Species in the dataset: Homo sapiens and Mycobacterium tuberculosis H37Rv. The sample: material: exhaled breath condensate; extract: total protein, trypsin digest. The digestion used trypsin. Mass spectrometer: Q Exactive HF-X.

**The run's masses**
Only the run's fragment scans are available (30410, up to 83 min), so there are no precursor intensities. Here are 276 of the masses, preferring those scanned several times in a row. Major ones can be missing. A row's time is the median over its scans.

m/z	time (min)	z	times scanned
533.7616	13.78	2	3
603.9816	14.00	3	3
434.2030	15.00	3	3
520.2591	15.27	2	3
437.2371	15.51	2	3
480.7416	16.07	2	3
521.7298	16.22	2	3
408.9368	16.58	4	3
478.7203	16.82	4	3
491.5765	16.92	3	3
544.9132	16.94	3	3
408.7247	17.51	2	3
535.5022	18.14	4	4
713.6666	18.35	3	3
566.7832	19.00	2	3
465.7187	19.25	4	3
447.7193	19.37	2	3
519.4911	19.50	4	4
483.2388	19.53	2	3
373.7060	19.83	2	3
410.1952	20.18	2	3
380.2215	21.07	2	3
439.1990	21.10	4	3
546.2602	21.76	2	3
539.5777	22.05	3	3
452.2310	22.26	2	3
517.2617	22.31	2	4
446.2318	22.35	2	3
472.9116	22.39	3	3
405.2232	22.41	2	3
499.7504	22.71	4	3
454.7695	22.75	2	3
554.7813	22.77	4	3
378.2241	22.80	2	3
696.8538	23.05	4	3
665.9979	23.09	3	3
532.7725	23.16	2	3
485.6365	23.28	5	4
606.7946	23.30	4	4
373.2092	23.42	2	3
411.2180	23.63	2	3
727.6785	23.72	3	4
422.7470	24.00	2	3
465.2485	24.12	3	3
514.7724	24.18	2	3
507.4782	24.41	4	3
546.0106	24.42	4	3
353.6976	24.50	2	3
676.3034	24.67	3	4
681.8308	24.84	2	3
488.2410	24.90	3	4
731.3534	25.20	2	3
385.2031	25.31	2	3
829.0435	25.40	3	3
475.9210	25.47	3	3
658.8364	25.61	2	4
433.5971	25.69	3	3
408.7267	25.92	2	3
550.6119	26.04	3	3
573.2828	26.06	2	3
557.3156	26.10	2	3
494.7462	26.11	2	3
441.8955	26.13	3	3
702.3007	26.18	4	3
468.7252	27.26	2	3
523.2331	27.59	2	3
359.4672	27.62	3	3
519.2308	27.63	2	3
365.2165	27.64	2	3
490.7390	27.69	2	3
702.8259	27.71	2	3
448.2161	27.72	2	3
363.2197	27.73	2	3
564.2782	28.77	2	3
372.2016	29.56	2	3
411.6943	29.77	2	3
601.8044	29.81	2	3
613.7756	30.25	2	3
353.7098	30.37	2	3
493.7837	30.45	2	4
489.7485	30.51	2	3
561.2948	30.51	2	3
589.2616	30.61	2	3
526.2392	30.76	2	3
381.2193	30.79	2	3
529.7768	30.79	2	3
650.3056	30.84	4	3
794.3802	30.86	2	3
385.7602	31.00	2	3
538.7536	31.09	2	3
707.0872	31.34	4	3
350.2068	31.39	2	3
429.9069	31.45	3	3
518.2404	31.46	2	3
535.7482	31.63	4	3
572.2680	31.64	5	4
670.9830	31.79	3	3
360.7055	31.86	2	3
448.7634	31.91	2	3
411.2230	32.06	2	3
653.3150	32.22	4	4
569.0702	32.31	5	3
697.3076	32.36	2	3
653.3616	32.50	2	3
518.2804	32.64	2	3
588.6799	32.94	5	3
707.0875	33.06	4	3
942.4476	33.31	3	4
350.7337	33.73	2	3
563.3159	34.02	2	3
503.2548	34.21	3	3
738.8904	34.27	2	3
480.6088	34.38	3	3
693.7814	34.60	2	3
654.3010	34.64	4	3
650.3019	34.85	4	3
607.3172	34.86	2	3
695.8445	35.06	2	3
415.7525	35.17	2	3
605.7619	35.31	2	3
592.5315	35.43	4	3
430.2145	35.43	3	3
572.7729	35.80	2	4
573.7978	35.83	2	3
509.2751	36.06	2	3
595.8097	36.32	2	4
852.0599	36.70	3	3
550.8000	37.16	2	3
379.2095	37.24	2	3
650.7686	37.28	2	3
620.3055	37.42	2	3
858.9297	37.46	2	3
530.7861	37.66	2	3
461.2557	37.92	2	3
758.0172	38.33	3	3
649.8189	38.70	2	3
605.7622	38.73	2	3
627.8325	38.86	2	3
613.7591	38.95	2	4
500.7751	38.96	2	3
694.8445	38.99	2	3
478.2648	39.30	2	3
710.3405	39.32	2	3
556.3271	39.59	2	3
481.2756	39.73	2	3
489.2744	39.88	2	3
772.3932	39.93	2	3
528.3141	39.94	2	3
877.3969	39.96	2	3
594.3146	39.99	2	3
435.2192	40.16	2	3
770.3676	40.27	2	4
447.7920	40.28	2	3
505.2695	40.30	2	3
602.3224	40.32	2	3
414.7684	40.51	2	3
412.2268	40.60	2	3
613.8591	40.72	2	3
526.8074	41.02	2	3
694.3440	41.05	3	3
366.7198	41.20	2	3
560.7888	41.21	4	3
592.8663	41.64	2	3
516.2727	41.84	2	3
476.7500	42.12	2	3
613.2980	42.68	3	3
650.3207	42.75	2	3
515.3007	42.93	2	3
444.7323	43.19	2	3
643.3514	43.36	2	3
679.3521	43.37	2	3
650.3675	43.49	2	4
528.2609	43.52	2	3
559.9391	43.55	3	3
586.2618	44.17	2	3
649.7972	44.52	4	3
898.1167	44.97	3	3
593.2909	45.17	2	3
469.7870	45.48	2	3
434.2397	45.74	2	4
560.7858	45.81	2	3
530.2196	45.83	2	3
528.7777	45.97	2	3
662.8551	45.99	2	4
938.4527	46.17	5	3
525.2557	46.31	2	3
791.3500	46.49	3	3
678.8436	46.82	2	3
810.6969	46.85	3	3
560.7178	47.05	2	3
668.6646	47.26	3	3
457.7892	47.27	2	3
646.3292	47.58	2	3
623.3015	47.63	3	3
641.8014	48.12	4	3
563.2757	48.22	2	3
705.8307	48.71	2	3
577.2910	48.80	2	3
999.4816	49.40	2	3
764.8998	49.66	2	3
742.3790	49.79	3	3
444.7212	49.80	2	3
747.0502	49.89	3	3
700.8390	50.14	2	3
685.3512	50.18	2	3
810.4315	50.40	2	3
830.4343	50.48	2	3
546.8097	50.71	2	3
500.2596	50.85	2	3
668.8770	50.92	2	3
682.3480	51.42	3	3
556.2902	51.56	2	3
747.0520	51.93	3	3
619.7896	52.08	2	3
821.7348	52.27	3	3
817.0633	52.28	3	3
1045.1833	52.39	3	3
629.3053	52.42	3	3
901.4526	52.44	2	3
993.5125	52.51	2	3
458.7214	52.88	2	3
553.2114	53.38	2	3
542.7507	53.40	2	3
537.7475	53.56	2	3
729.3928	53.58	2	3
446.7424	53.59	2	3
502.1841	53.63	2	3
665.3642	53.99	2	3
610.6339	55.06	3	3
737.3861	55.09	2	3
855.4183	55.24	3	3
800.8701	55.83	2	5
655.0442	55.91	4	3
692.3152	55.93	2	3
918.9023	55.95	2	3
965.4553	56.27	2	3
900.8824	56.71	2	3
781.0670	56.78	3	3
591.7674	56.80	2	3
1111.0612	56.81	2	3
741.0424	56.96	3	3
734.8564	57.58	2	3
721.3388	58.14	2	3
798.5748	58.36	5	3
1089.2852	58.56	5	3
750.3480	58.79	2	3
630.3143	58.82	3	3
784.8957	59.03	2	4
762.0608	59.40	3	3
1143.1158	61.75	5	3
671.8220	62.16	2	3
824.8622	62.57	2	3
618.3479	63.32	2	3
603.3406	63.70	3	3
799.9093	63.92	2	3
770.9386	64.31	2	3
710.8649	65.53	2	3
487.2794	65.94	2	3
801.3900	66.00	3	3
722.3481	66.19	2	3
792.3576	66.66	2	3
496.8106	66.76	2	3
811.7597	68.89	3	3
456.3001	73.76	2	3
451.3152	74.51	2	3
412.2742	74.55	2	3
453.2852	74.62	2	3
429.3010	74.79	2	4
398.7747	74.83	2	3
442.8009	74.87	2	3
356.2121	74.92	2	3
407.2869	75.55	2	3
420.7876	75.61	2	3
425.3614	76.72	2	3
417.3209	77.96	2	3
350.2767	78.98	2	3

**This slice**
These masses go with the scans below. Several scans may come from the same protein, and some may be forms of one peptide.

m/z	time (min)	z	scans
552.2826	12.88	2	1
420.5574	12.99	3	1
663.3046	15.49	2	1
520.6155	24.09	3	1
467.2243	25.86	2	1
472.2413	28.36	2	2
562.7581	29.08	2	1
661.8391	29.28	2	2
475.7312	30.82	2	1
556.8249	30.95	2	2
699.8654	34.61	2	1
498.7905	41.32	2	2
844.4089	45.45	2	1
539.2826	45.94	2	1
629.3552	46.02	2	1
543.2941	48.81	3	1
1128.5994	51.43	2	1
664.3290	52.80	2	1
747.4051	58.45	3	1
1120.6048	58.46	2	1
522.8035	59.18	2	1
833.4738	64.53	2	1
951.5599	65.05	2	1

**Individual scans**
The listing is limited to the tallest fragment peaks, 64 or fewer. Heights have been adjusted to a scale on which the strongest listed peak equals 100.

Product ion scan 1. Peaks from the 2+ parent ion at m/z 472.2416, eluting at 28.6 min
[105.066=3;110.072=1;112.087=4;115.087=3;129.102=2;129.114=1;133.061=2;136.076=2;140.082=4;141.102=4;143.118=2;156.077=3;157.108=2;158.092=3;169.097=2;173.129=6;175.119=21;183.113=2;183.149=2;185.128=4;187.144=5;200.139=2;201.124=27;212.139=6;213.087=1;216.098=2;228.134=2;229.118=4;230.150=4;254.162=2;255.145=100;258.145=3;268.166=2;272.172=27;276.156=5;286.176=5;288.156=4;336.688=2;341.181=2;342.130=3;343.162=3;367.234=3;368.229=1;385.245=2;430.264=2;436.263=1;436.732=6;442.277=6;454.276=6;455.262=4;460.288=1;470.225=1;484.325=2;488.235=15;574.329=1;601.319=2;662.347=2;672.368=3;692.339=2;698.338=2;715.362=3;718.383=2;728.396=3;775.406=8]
Fragment annotation:
- y2, 276.16
- y4, 488.24
- y5, 601.32
- y6, 715.36
- b2, 229.12
- b3, 343.16
- y1-H2O, 129.10
- y2-H2O, 258.15
- y4-H2O, 470.23
- y6-NH3, 698.34
- a2, 201.12
Possible peptides: {"DLNIPDEK": "98%"}

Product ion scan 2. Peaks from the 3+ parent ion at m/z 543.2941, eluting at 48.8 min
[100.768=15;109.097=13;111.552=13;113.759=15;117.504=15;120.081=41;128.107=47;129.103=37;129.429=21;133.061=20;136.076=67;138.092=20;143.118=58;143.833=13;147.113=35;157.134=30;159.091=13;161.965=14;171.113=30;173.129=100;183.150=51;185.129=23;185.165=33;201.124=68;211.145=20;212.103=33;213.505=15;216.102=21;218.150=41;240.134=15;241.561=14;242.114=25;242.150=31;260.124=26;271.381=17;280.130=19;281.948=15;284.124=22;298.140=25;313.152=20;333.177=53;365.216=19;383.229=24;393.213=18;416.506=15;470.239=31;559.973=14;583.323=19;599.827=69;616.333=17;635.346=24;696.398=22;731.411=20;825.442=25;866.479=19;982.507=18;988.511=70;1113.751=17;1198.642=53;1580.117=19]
Fragment annotation:
- y1, 147.11
- y2, 218.15
- y3, 333.18
- y4, 470.24
- y5, 583.32
- y6, 696.40
- y7, 825.44
- y8, 988.51
- y10, 1198.64
- y10++, 599.83
- y11++, 635.35
- b2, 201.12
- y1-H2O, 129.10
- b3-H2O, 240.13
- a2, 173.13
- int. PI-CO, 183.15
- int. PI, 211.15
- int. TGT-H2O, 242.11
- int. TGT, 260.12
- int. TAPI, 383.23
- int. PIYEI, 616.33
- imm. Y, 136.08
Possible peptides: {"VTGTAPIYEILHDAK": "99%"}

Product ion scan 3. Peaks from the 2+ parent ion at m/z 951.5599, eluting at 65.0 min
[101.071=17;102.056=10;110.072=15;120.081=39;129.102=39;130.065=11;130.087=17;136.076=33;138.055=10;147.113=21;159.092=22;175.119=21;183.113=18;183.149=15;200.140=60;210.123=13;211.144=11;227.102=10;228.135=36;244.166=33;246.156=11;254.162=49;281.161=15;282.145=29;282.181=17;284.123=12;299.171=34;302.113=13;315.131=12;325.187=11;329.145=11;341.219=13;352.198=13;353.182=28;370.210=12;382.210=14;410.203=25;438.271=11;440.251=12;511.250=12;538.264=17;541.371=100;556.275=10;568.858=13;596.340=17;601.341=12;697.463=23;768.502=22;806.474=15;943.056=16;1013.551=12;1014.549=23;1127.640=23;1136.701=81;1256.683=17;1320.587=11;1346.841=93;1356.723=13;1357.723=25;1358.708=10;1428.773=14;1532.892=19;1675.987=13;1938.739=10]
Fragment annotation:
- y1, 147.11
- y5, 541.37
- y7, 697.46
- y8, 768.50
- y12, 1136.70
- y12++, 568.86
- y14, 1346.84
- y16, 1532.89
- b2, 228.14
- b3, 299.17
- b4, 370.21
- b6, 556.28
- y1-H2O, 129.10
- y1-NH3, 130.09
- b2-H2O, 210.12
- b3-H2O, 281.16
- b3-NH3, 282.15
- b4-H2O, 352.20
- b4-NH3, 353.18
- b5-NH3, 410.20
- b6-H2O, 538.26
- a1, 101.07
- a2, 200.14
- p-NH3++, 943.06
- int. PL-CO, 183.15
- int. PL, 211.14
- int. EP, 227.10
- int. PLA, 282.18
- int. GEP, 284.12
- int. AGVP, 325.19
- int. AAGE, 329.15
- int. LAGV, 341.22
- int. PSALA, 440.25
- imm. E, 102.06
Possible peptides: {"QVAAGEPLPSALAGVPLALK": "90%"}

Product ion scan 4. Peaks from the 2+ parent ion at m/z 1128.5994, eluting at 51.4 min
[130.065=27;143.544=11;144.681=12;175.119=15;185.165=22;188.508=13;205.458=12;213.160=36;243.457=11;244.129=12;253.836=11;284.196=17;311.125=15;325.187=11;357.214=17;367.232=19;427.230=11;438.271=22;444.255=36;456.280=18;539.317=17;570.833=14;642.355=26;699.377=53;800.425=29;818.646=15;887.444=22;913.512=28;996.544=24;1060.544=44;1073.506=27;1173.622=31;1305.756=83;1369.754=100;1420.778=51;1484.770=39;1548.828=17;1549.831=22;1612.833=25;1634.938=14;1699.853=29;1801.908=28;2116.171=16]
Fragment annotation:
- y1, 175.12
- y4, 444.26
- y6, 642.36
- y7, 699.38
- y8, 800.43
- y9, 913.51
- y10, 1060.54
- y11, 1173.62
- y13, 1369.75
- y14, 1484.77
- y16, 1612.83
- y17, 1699.85
- b2, 213.16
- b3, 284.20
- b5, 456.28
- b10, 887.44
- y4-NH3, 427.23
- y10-CH4SO, 996.54
- y13-CH4SO, 1305.76
- y14-CH4SO, 1420.78
- y16-CH4SO, 1548.83
- b4-H2O, 367.23
- b5-H2O, 438.27
- b6-H2O, 539.32
- a2, 185.17
- int. ATA, 244.13
- y16-CH4SO iso1, 1549.83
Possible peptides: {"IVATATSGADPVIM[Oxidation]LTGPTPATR": "99%"}

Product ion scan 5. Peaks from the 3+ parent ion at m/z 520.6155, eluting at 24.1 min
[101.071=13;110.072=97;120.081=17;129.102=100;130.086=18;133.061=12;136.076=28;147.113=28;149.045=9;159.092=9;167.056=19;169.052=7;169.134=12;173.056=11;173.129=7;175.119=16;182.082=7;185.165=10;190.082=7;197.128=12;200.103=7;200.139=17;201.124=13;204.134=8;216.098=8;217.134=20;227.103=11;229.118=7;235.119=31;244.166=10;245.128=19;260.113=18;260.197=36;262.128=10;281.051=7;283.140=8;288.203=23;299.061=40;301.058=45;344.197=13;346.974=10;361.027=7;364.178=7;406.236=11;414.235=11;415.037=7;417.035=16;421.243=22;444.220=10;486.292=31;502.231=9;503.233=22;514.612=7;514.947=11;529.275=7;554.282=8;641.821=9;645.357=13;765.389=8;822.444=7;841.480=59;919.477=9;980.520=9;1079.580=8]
Fragment annotation:
- y1, 147.11
- y2, 260.20
- y4, 486.29
- y7, 822.44
- y9, 980.52
- y10, 1079.58
- b2, 235.12
- y1-H2O, 129.10
- y1-NH3, 130.09
- b3-H2O, 364.18
- b9-H2O, 919.48
- b12-H2O++, 641.82
- p-H2O+++, 514.61
- int. PFV, 344.20
- imm. Q, 101.07
- imm. H, 110.07
- imm. F, 120.08
- p-H2O+++ iso1, 514.95
Possible peptides: {"HPFVVGTQAHPELK": "99%"}

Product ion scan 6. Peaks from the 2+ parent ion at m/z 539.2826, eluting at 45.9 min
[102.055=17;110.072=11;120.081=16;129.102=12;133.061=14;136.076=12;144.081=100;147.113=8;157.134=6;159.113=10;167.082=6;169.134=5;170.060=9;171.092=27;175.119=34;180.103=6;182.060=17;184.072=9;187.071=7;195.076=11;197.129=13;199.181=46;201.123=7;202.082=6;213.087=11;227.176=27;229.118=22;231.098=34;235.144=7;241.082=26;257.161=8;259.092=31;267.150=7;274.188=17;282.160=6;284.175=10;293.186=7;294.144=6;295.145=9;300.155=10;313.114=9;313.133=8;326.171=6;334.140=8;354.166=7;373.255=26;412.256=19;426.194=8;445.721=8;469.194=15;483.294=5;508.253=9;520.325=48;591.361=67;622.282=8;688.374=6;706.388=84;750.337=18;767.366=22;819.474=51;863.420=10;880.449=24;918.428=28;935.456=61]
Fragment annotation:
- y1, 175.12
- y2, 274.19
- y3, 373.26
- y4, 520.33
- y5, 591.36
- y6, 706.39
- y7, 819.47
- b2, 259.09
- y2-NH3, 257.16
- y6-H2O, 688.37
- b2-H2O, 241.08
- b3-H2O, 354.17
- b4-H2O, 469.19
- a1, 102.06
- a2, 231.10
- int. DA, 187.07
- int. LD-CO, 201.12
- int. LD, 229.12
- int. LDA, 300.16
- int. DAF, 334.14
- imm. F, 120.08
Possible peptides: {"EELDAFVVR": "99%"}

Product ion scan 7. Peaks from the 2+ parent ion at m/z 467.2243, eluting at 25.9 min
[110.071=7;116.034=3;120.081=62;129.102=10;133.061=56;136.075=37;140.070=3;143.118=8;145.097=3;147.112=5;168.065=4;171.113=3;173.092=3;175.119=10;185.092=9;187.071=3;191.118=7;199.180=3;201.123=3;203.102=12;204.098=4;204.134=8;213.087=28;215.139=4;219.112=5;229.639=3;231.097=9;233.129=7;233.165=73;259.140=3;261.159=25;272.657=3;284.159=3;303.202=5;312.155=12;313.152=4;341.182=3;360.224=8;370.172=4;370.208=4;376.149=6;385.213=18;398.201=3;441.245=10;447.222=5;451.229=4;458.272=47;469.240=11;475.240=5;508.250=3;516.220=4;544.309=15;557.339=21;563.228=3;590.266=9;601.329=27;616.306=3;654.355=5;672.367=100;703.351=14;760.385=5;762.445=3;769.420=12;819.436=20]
Fragment annotation:
- y1, 175.12
- y3, 475.24
- y4, 590.27
- y5, 703.35
- b2, 231.10
- b2-H2O, 213.09
- a2, 203.10
Possible peptides: {"TEIDNWR": "60%", "something unlisted": "40%"}
Likely also present: YPDVPVSR, charge 2, m/z 466.74; its peaks: b3 376.15, y4 458.27, y5 557.34, y6 672.37, y7 769.42

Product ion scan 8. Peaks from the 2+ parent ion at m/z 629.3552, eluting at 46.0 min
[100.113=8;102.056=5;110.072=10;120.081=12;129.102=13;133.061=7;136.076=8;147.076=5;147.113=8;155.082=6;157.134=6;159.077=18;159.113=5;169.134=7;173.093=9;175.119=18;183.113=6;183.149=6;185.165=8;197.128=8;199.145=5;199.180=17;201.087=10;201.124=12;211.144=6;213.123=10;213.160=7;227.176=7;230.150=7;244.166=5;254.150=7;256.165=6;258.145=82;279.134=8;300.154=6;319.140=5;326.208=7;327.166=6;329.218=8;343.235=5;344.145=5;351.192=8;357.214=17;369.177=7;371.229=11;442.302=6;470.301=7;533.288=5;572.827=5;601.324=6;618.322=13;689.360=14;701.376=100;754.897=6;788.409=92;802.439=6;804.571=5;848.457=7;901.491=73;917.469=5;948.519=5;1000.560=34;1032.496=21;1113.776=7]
Fragment annotation:
- y1, 175.12
- y5, 533.29
- y7, 701.38
- y7++, 351.19
- y8, 788.41
- y9, 901.49
- y10, 1000.56
- b2, 159.08
- b3, 258.15
- b4, 357.21
- b5, 470.30
- a3, 230.15
- a4, 329.22
- a5, 442.30
- int. LS-H2O, 183.11
- int. VL-CO, 185.17
- int. VV, 199.15
- int. LS, 201.12
- int. VL, 213.16
- int. GVV, 256.17
Possible peptides: {"TGVVLSPAGGMLR": "99%"}

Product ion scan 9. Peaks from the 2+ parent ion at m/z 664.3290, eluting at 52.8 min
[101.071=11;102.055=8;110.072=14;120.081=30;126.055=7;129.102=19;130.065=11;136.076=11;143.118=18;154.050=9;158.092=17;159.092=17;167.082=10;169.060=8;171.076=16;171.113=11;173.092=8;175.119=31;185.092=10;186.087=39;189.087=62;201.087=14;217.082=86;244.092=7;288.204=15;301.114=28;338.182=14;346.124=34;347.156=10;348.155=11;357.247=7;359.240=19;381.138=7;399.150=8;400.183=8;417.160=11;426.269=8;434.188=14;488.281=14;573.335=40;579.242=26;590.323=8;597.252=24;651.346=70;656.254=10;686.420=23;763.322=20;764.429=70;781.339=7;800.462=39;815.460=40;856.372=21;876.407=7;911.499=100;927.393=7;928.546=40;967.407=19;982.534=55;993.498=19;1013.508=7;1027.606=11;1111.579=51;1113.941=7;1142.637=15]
Fragment annotation:
- y1, 175.12
- y2, 288.20
- y3, 359.24
- y4, 488.28
- y5, 651.35
- y6, 764.43
- y7, 911.50
- y8, 982.53
- y9, 1111.58
- b2, 217.08
- b3, 346.12
- b4, 417.16
- y1-NH3, 158.09
- b4-H2O, 399.15
- a2, 189.09
- int. EA-CO, 173.09
- int. EA, 201.09
- int. EAF, 348.16
- imm. E, 102.06
- imm. F, 120.08
- imm. Y, 136.08
Possible peptides: {"SEEAFIYEAIR": "99%"}

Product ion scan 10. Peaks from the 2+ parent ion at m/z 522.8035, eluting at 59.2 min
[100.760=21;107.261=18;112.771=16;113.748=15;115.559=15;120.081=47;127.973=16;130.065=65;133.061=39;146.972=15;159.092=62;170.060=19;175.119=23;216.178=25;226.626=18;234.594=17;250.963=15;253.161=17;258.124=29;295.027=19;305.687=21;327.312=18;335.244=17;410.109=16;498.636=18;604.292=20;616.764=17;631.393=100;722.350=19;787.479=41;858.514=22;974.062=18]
Fragment annotation:
- y1, 175.12
- y5, 631.39
- y7, 787.48
- y8, 858.51
- b2, 258.12
- imm. F, 120.08
- imm. W, 159.09
Possible peptides: {"WAGVPIFVR": "98%"}

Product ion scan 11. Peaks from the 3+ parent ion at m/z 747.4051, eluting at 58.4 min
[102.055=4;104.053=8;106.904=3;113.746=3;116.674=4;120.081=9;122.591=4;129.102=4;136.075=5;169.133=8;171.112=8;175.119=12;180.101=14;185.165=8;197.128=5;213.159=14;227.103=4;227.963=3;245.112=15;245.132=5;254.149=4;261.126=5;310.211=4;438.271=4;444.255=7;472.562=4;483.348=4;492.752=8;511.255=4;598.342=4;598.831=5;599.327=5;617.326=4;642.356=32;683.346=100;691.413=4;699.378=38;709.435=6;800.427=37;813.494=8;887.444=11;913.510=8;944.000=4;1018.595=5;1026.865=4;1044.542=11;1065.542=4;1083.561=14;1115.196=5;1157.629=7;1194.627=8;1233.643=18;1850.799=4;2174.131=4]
Relative to scan 4, the neutral mass is about 15.99 Da lighter. The peaks in common include that scan's b2, b10, y1, y4, y6, y7, y8 and y9. Moved by the same mass: scan 4's y10 to 1044.54, y11 to 1157.63.
Fragment annotation:
- y1, 175.12
- y4, 444.26
- y6, 642.36
- y7, 699.38
- y8, 800.43
- y9, 913.51
- y10, 1044.54
- y11, 1157.63
- b2, 213.16
- b10, 887.44
- b12, 1083.56
- b5-H2O, 438.27
- b12-H2O, 1065.54
- a2, 185.17
- int. PV-CO, 169.13
- int. VA, 171.11
- int. PV, 197.13
- int. IM, 245.13
- int. PVI, 310.21
- imm. M, 104.05
Possible peptides: {"IVATATSGADPVIMLTGPTPATR": "90%"}

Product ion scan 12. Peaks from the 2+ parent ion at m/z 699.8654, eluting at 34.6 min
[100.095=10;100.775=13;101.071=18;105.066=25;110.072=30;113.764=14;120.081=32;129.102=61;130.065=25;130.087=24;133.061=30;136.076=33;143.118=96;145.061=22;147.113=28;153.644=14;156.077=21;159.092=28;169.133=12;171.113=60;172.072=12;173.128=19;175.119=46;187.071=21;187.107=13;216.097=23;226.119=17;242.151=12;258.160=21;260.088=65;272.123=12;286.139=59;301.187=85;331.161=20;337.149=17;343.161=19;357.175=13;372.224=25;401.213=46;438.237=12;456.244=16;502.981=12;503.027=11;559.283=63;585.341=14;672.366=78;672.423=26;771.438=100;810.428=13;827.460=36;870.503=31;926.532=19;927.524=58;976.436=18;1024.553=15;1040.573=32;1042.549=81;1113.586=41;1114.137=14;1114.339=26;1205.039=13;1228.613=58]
Fragment annotation:
- y1, 175.12
- y3, 401.21
- y5, 559.28
- y6, 672.37
- y7, 771.44
- y8, 870.50
- y9, 927.52
- y10, 1042.55
- y11, 1113.59
- y12, 1228.61
- b2, 171.11
- b3, 286.14
- b4, 357.18
- a2, 143.12
- int. DA, 187.07
- int. N[Deamidated]GV, 272.12
- int. AN[Deamidated]GV, 343.16
Possible peptides: {"AVDAN[Deamidated]GVVLGTPER": "99%"}

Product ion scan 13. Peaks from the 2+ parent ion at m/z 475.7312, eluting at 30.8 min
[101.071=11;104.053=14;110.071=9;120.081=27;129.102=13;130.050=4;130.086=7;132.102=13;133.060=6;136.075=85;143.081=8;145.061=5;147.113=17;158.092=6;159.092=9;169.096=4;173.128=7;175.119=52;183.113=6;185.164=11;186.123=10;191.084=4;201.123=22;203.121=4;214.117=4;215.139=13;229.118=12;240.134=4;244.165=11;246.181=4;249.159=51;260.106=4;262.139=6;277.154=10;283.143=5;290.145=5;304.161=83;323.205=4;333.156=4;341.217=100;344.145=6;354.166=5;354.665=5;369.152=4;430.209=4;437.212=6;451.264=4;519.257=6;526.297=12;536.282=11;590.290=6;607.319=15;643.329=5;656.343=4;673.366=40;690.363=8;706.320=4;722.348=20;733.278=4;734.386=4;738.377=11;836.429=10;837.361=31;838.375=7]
Fragment annotation:
- y1, 175.12
- y2, 290.15
- y3, 437.21
- y4, 536.28
- y5, 607.32
- y5++, 304.16
- y6, 722.35
- b2, 229.12
- b3, 344.15
- y1-NH3, 158.09
- y4-NH3, 519.26
- y5-NH3, 590.29
- a2, 201.12
- imm. F, 120.08
Possible peptides: {"IDDAVFDR": "99%"}

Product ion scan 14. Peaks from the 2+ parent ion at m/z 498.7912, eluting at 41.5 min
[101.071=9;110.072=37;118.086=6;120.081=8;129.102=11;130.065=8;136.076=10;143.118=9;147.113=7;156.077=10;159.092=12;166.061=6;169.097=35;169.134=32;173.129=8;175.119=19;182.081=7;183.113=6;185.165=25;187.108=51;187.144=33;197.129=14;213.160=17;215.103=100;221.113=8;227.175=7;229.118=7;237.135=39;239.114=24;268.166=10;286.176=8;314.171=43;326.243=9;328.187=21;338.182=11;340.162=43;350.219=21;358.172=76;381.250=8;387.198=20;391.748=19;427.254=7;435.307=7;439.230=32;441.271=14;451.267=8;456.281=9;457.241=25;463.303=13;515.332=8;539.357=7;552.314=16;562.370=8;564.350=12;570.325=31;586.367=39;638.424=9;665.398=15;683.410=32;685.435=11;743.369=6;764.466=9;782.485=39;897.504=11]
Fragment annotation:
- y2, 221.11
- y3, 358.17
- y4, 457.24
- y5, 570.33
- y6, 683.41
- y7, 782.49
- y8, 897.50
- b2, 215.10
- b3, 314.17
- b4, 427.25
- y3-H2O, 340.16
- y4-H2O, 439.23
- y5-H2O, 552.31
- y6-H2O, 665.40
- y7-H2O, 764.47
- a2, 187.11
- a3, 286.18
- int. VL-CO, 185.17
- int. VL, 213.16
- int. LI, 227.18
- int. VH, 237.14
- int. HT, 239.11
- int. VLI, 326.24
- int. DVL, 328.19
- int. VHT, 338.18
- int. IVH, 350.22
- int. DVLI, 441.27
- int. IVHT, 451.27
- int. LIVH, 463.30
- imm. H, 110.07
Possible peptides: {"VDVLIVHTT": "99%"}
Likely also present: KPTVLVIDQIPDR, charge 3, m/z 498.63; its peaks: y1 175.12, y3 387.20, b5 539.36, b6 638.42, y6 743.37

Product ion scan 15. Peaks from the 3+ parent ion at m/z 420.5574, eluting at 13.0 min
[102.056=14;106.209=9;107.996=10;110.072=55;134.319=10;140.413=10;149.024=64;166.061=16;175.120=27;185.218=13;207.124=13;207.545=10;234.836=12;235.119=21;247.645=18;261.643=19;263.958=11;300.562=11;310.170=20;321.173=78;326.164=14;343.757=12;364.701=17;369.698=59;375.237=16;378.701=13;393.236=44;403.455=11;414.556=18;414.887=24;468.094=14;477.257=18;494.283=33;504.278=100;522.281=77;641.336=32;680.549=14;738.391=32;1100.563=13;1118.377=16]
Fragment annotation:
- y1, 175.12
- y3, 375.24
- y4, 504.28
- y5, 641.34
- y5++, 321.17
- y6, 738.39
- y6++, 369.70
- b3, 393.24
- b4, 522.28
- b4++, 261.64
- b5++, 310.17
- b6++, 378.70
- a4, 494.28
- p-H2O+++, 414.56
- p-NH3+++, 414.89
- int. PH-CO, 207.12
- int. PH, 235.12
- imm. E, 102.06
- imm. H, 110.07
Possible peptides: {"RVHEPHETVR": "99%"}

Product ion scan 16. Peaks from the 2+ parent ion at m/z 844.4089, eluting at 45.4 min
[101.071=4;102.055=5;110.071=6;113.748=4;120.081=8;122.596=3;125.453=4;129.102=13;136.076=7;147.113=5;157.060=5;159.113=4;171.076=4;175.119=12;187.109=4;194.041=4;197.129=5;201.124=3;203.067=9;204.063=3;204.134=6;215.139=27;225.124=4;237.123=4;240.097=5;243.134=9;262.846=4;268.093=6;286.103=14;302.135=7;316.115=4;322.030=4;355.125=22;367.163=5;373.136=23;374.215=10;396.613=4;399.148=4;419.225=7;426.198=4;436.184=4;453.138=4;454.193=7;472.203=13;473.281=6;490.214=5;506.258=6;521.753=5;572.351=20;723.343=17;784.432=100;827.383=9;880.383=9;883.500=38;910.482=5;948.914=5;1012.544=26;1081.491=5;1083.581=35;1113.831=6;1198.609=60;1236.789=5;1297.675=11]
Fragment annotation:
- y1, 175.12
- y4, 374.22
- y5, 473.28
- y6, 572.35
- y8, 784.43
- y9, 883.50
- y10, 1012.54
- y11, 1083.58
- y12, 1198.61
- y13, 1297.68
- b2, 203.07
- b5, 490.21
- b3-H2O, 286.10
- b4-H2O, 373.14
- b5-H2O, 472.20
- int. SV-CO, 159.11
- int. SV, 187.11
- int. VP, 197.13
- int. SVD, 302.14
- int. DAE, 316.12
- imm. E, 102.06
Possible peptides: {"DSTSVDAEVPDVVGAAR": "99%"}

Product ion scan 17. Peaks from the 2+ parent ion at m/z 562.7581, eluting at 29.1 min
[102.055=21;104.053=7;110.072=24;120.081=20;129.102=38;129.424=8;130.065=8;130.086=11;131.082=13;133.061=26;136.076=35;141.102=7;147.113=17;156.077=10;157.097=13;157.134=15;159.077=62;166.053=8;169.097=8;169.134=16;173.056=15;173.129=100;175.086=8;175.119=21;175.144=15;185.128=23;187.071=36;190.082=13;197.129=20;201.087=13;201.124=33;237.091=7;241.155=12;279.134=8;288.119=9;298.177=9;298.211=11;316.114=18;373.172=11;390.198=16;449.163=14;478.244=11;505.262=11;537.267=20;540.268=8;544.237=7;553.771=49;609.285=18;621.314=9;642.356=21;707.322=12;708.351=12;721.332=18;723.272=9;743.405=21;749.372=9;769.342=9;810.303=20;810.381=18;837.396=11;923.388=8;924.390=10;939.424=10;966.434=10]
Fragment annotation:
- y1, 175.12
- y4, 478.24
- y5, 609.29
- y6, 708.35
- y7, 837.40
- y8, 966.43
- b2, 159.08
- b3, 288.12
- a2, 131.08
- imm. E, 102.06
- imm. M, 104.05
Possible peptides: {"SAEEVMAMTR": "99%"}

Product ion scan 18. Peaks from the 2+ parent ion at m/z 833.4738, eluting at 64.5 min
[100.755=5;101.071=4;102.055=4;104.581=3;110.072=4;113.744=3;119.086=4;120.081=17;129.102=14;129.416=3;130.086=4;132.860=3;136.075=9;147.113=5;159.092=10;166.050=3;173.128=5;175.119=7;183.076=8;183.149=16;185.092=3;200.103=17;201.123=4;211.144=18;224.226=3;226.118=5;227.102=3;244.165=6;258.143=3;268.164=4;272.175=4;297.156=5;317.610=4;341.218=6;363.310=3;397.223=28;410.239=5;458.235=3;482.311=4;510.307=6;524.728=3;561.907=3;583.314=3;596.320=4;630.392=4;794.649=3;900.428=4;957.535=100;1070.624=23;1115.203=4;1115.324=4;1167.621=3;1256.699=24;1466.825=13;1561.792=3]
Fragment annotation:
- y1, 175.12
- y6, 630.39
- y9, 957.54
- y10, 1070.62
- y11, 1256.70
- y13, 1466.83
- b2, 200.10
- b3, 297.16
- b4, 410.24
- b5, 596.32
- b2-NH3, 183.08
- int. SI-CO, 173.13
- int. PI-CO, 183.15
- int. SI, 201.12
- int. PI, 211.14
- int. QP, 226.12
- int. PIW, 397.22
- int. PIWI, 510.31
- imm. Q, 101.07
- imm. E, 102.06
- imm. W, 159.09
Possible peptides: {"AQPIWIPTESIAAIR": "99%"}

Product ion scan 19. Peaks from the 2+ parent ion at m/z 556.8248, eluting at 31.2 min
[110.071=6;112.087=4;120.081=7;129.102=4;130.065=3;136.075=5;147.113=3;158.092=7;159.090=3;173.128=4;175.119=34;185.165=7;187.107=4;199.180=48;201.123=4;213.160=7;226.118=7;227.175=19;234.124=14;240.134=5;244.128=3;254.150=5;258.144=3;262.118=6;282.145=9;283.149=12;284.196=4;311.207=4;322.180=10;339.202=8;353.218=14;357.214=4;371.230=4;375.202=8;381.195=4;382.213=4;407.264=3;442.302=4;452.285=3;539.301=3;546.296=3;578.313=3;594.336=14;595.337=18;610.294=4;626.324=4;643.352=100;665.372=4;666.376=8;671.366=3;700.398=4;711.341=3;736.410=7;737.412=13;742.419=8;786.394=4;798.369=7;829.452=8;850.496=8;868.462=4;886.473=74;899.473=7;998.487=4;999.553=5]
Fragment annotation:
- y1, 175.12
- y5, 546.30
- y6, 643.35
- y6++, 322.18
- y7, 742.42
- y8, 829.45
- y9, 886.47
- y10, 999.55
- b2, 227.18
- b3, 284.20
- b4, 371.23
- y1-NH3, 158.09
- y6-NH3, 626.32
- y9-H2O, 868.46
- b4-H2O, 353.22
- b5-H2O, 452.29
- a2, 199.18
- int. SV, 187.11
- int. GSV-H2O, 226.12
- int. LGS-H2O, 240.13
- int. GSV, 244.13
- int. LGS, 258.14
- int. LGSV, 357.21
- imm. R-NH3, 112.09
Possible peptides: {"LLGSVPANVSR": "99%"}
Likely also present: NFLAAPPPQR, charge 2, m/z 555.81; its peaks: b2 262.12, b3 375.20, y5 594.34, y6 665.37, y7 736.41

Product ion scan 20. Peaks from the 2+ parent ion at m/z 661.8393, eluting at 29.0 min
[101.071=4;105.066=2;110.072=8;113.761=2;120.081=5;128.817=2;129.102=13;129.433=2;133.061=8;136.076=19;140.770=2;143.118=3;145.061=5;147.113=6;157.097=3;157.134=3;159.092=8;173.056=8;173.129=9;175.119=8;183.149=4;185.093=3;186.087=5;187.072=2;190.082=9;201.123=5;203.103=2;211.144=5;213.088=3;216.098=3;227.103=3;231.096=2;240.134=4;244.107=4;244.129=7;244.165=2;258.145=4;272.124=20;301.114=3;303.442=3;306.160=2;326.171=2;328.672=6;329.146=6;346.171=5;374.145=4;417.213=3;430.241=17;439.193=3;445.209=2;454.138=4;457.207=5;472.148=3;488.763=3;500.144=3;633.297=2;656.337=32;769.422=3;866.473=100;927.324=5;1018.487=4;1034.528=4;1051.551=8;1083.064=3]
Fragment annotation:
- y1, 175.12
- y4, 430.24
- y6, 656.34
- y6++, 328.67
- y7, 769.42
- y8, 866.47
- y10, 1051.55
- b2, 173.06
- b3, 272.12
- b4, 329.15
- b5, 457.21
- y9-H2O++, 488.76
- y10-NH3, 1034.53
- b5-H2O, 439.19
- a2, 145.06
- a3, 244.13
- int. GV-CO, 129.10
- int. GV, 157.10
- int. PL-CO, 183.15
- int. GQ, 186.09
- int. PL, 211.14
- int. PE, 227.10
- imm. Q, 101.07
Possible peptides: {"DGVGQPLPEPASR": "99%"}

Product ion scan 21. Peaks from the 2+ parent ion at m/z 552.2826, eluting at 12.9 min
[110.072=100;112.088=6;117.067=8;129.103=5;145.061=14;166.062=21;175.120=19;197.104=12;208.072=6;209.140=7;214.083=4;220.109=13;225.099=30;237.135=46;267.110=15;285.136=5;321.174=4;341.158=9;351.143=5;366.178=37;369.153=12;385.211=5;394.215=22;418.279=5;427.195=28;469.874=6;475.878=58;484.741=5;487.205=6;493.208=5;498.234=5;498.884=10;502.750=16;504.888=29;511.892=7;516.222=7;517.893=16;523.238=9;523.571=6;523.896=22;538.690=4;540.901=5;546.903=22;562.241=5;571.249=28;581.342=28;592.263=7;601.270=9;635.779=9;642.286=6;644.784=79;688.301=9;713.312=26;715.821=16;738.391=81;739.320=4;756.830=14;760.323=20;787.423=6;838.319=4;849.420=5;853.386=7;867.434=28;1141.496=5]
Against scan 15, the neutral mass is about 156.10 Da lighter. Recurring here: scan 15's y1, y5++ and y6. Moved by the same mass: that scan's b3 to 237.14 (b2 here), b4 to 366.18 (b3 here).
Fragment annotation:
- y1, 175.12
- y5++, 321.17
- y6, 738.39
- y7, 867.43
- y8++, 502.75
- b2, 237.14
- b3, 366.18
- y7-H2O, 849.42
- a2, 209.14
- int. EPHE, 493.21
- imm. H, 110.07
- imm. R-NH3, 112.09
Possible peptides: {"VHEPHETVR": "98%"}

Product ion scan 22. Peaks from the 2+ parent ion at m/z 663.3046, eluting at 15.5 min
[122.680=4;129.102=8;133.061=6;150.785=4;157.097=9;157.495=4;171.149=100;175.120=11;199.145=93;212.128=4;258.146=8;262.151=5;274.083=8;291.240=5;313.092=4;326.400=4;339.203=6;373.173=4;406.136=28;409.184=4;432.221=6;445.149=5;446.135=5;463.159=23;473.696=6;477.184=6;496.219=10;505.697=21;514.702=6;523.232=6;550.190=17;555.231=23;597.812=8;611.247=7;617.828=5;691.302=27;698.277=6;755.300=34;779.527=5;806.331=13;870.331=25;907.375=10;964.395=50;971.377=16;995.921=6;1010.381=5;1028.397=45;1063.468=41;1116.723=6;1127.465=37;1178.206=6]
Fragment annotation:
- y1, 175.12
- y3, 409.18
- y4, 496.22
- y5, 611.25
- y6, 698.28
- y7, 755.30
- y8, 870.33
- y9, 971.38
- y10, 1028.40
- y10++, 514.70
- y11, 1127.47
- b2, 199.15
- y4-CH4SO, 432.22
- y7-CH4SO, 691.30
- y8-CH4SO, 806.33
- y9-CH4SO, 907.38
- y9-H2O++, 477.18
- y10-CH4SO, 964.40
- y10-H2O, 1010.38
- y10-H2O++, 505.70
- y11-CH4SO, 1063.47
- y11-H2O++, 555.23
- a2, 171.15
- int. VG-CO, 129.10
- int. VG, 157.10
- int. VGT, 258.15
- int. VGTD, 373.17
Possible peptides: {"VVVGTDGSDSSM[Oxidation]R": "99%"}

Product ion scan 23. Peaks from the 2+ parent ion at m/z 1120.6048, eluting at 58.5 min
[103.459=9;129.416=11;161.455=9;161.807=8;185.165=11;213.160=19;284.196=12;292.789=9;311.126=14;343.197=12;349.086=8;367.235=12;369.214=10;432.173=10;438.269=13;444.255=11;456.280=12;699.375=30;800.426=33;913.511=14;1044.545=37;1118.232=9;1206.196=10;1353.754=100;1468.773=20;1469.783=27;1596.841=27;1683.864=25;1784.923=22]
The same neutral mass as scan 11, in a different charge state and at about the same time. The peaks in common include scan 11's b2, y4, y7, y8, y9 and y10.
Fragment annotation:
- y4, 444.26
- y7, 699.38
- y8, 800.43
- y9, 913.51
- y10, 1044.55
- y13, 1353.75
- y14, 1468.77
- y16, 1596.84
- y17, 1683.86
- y18, 1784.92
- b2, 213.16
- b3, 284.20
- b5, 456.28
- b4-H2O, 367.24
- b5-H2O, 438.27
- a2, 185.17
- int. VATA, 343.20
- int. LTGP, 369.21
- y14 iso1, 1469.78
Possible peptides: {"IVATATSGADPVIMLTGPTPATR": "99%"}

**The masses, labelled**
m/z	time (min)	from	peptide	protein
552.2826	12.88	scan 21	VHEPHETVR	pyrG
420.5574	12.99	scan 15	RVHEPHETVR	pyrG
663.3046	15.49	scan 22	VVVGTDGSDSSM[Oxidation]R	Rv1636
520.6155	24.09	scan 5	HPFVVGTQAHPELK	pyrG
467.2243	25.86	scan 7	TEIDNWR (uncertain)	zwf1, if the peptide is right
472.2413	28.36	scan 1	DLNIPDEK	fadA
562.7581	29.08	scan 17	SAEEVMAMTR	gatA
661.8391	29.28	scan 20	DGVGQPLPEPASR	pyrG
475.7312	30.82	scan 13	IDDAVFDR	zwf1
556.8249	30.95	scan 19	LLGSVPANVSR	Rv1636
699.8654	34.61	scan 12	AVDAN[Deamidated]GVVLGTPER	ispD
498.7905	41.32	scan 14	VDVLIVHTT	Rv1636
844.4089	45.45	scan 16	DSTSVDAEVPDVVGAAR	gatA
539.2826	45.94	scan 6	EELDAFVVR	pyrG
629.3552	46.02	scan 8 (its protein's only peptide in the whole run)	TGVVLSPAGGMLR	Rv2216 (rests on one peptide)
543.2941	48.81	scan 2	VTGTAPIYEILHDAK	Rv1636
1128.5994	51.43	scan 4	IVATATSGADPVIM[Oxidation]LTGPTPATR	fadA
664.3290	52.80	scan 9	SEEAFIYEAIR	fadA
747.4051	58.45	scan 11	IVATATSGADPVIMLTGPTPATR	fadA
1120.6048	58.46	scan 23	IVATATSGADPVIMLTGPTPATR	fadA
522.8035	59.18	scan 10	WAGVPIFVR	zwf1
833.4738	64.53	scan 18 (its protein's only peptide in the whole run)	AQPIWIPTESIAAIR	Probable export or membrane protein (P71810) (rests on one peptide)
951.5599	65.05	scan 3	QVAAGEPLPSALAGVPLALK	gatA

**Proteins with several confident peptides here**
- Scans 1, 4, 9, 11 and 23: 3 peptides of Putative acyltransferase Rv0859 (fadA, O53871). These scans cover residues 2-12, 286-308 and 340-347 of its 403 residues.
- Scans 2, 14, 19 and 22: 4 peptides of Universal stress protein Rv1636 (Rv1636, P9WFC9). These scans cover residues 7-19, 60-74, 124-134 and 138-146 of its 146 residues.
- Scans 3, 16 and 17: 3 peptides of Glutamyl-tRNA(Gln) amidotransferase subunit A (gatA, P9WQA1). These scans cover residues 62-81, 239-255 and 347-356 of its 494 residues.
- Scans 5, 6, 15, 20 and 21: 5 peptides of CTP synthase (pyrG, P9WHK7). These scans cover residues 266-274, 294-303, 515-528 and 573-585 of its 586 residues.
- Scans 10 and 13: 2 peptides of Glucose-6-phosphate 1-dehydrogenase 1 (zwf1, P9WN71). These scans cover residues 70-77 and 308-316 of its 466 residues. Scan 7 may belong here too.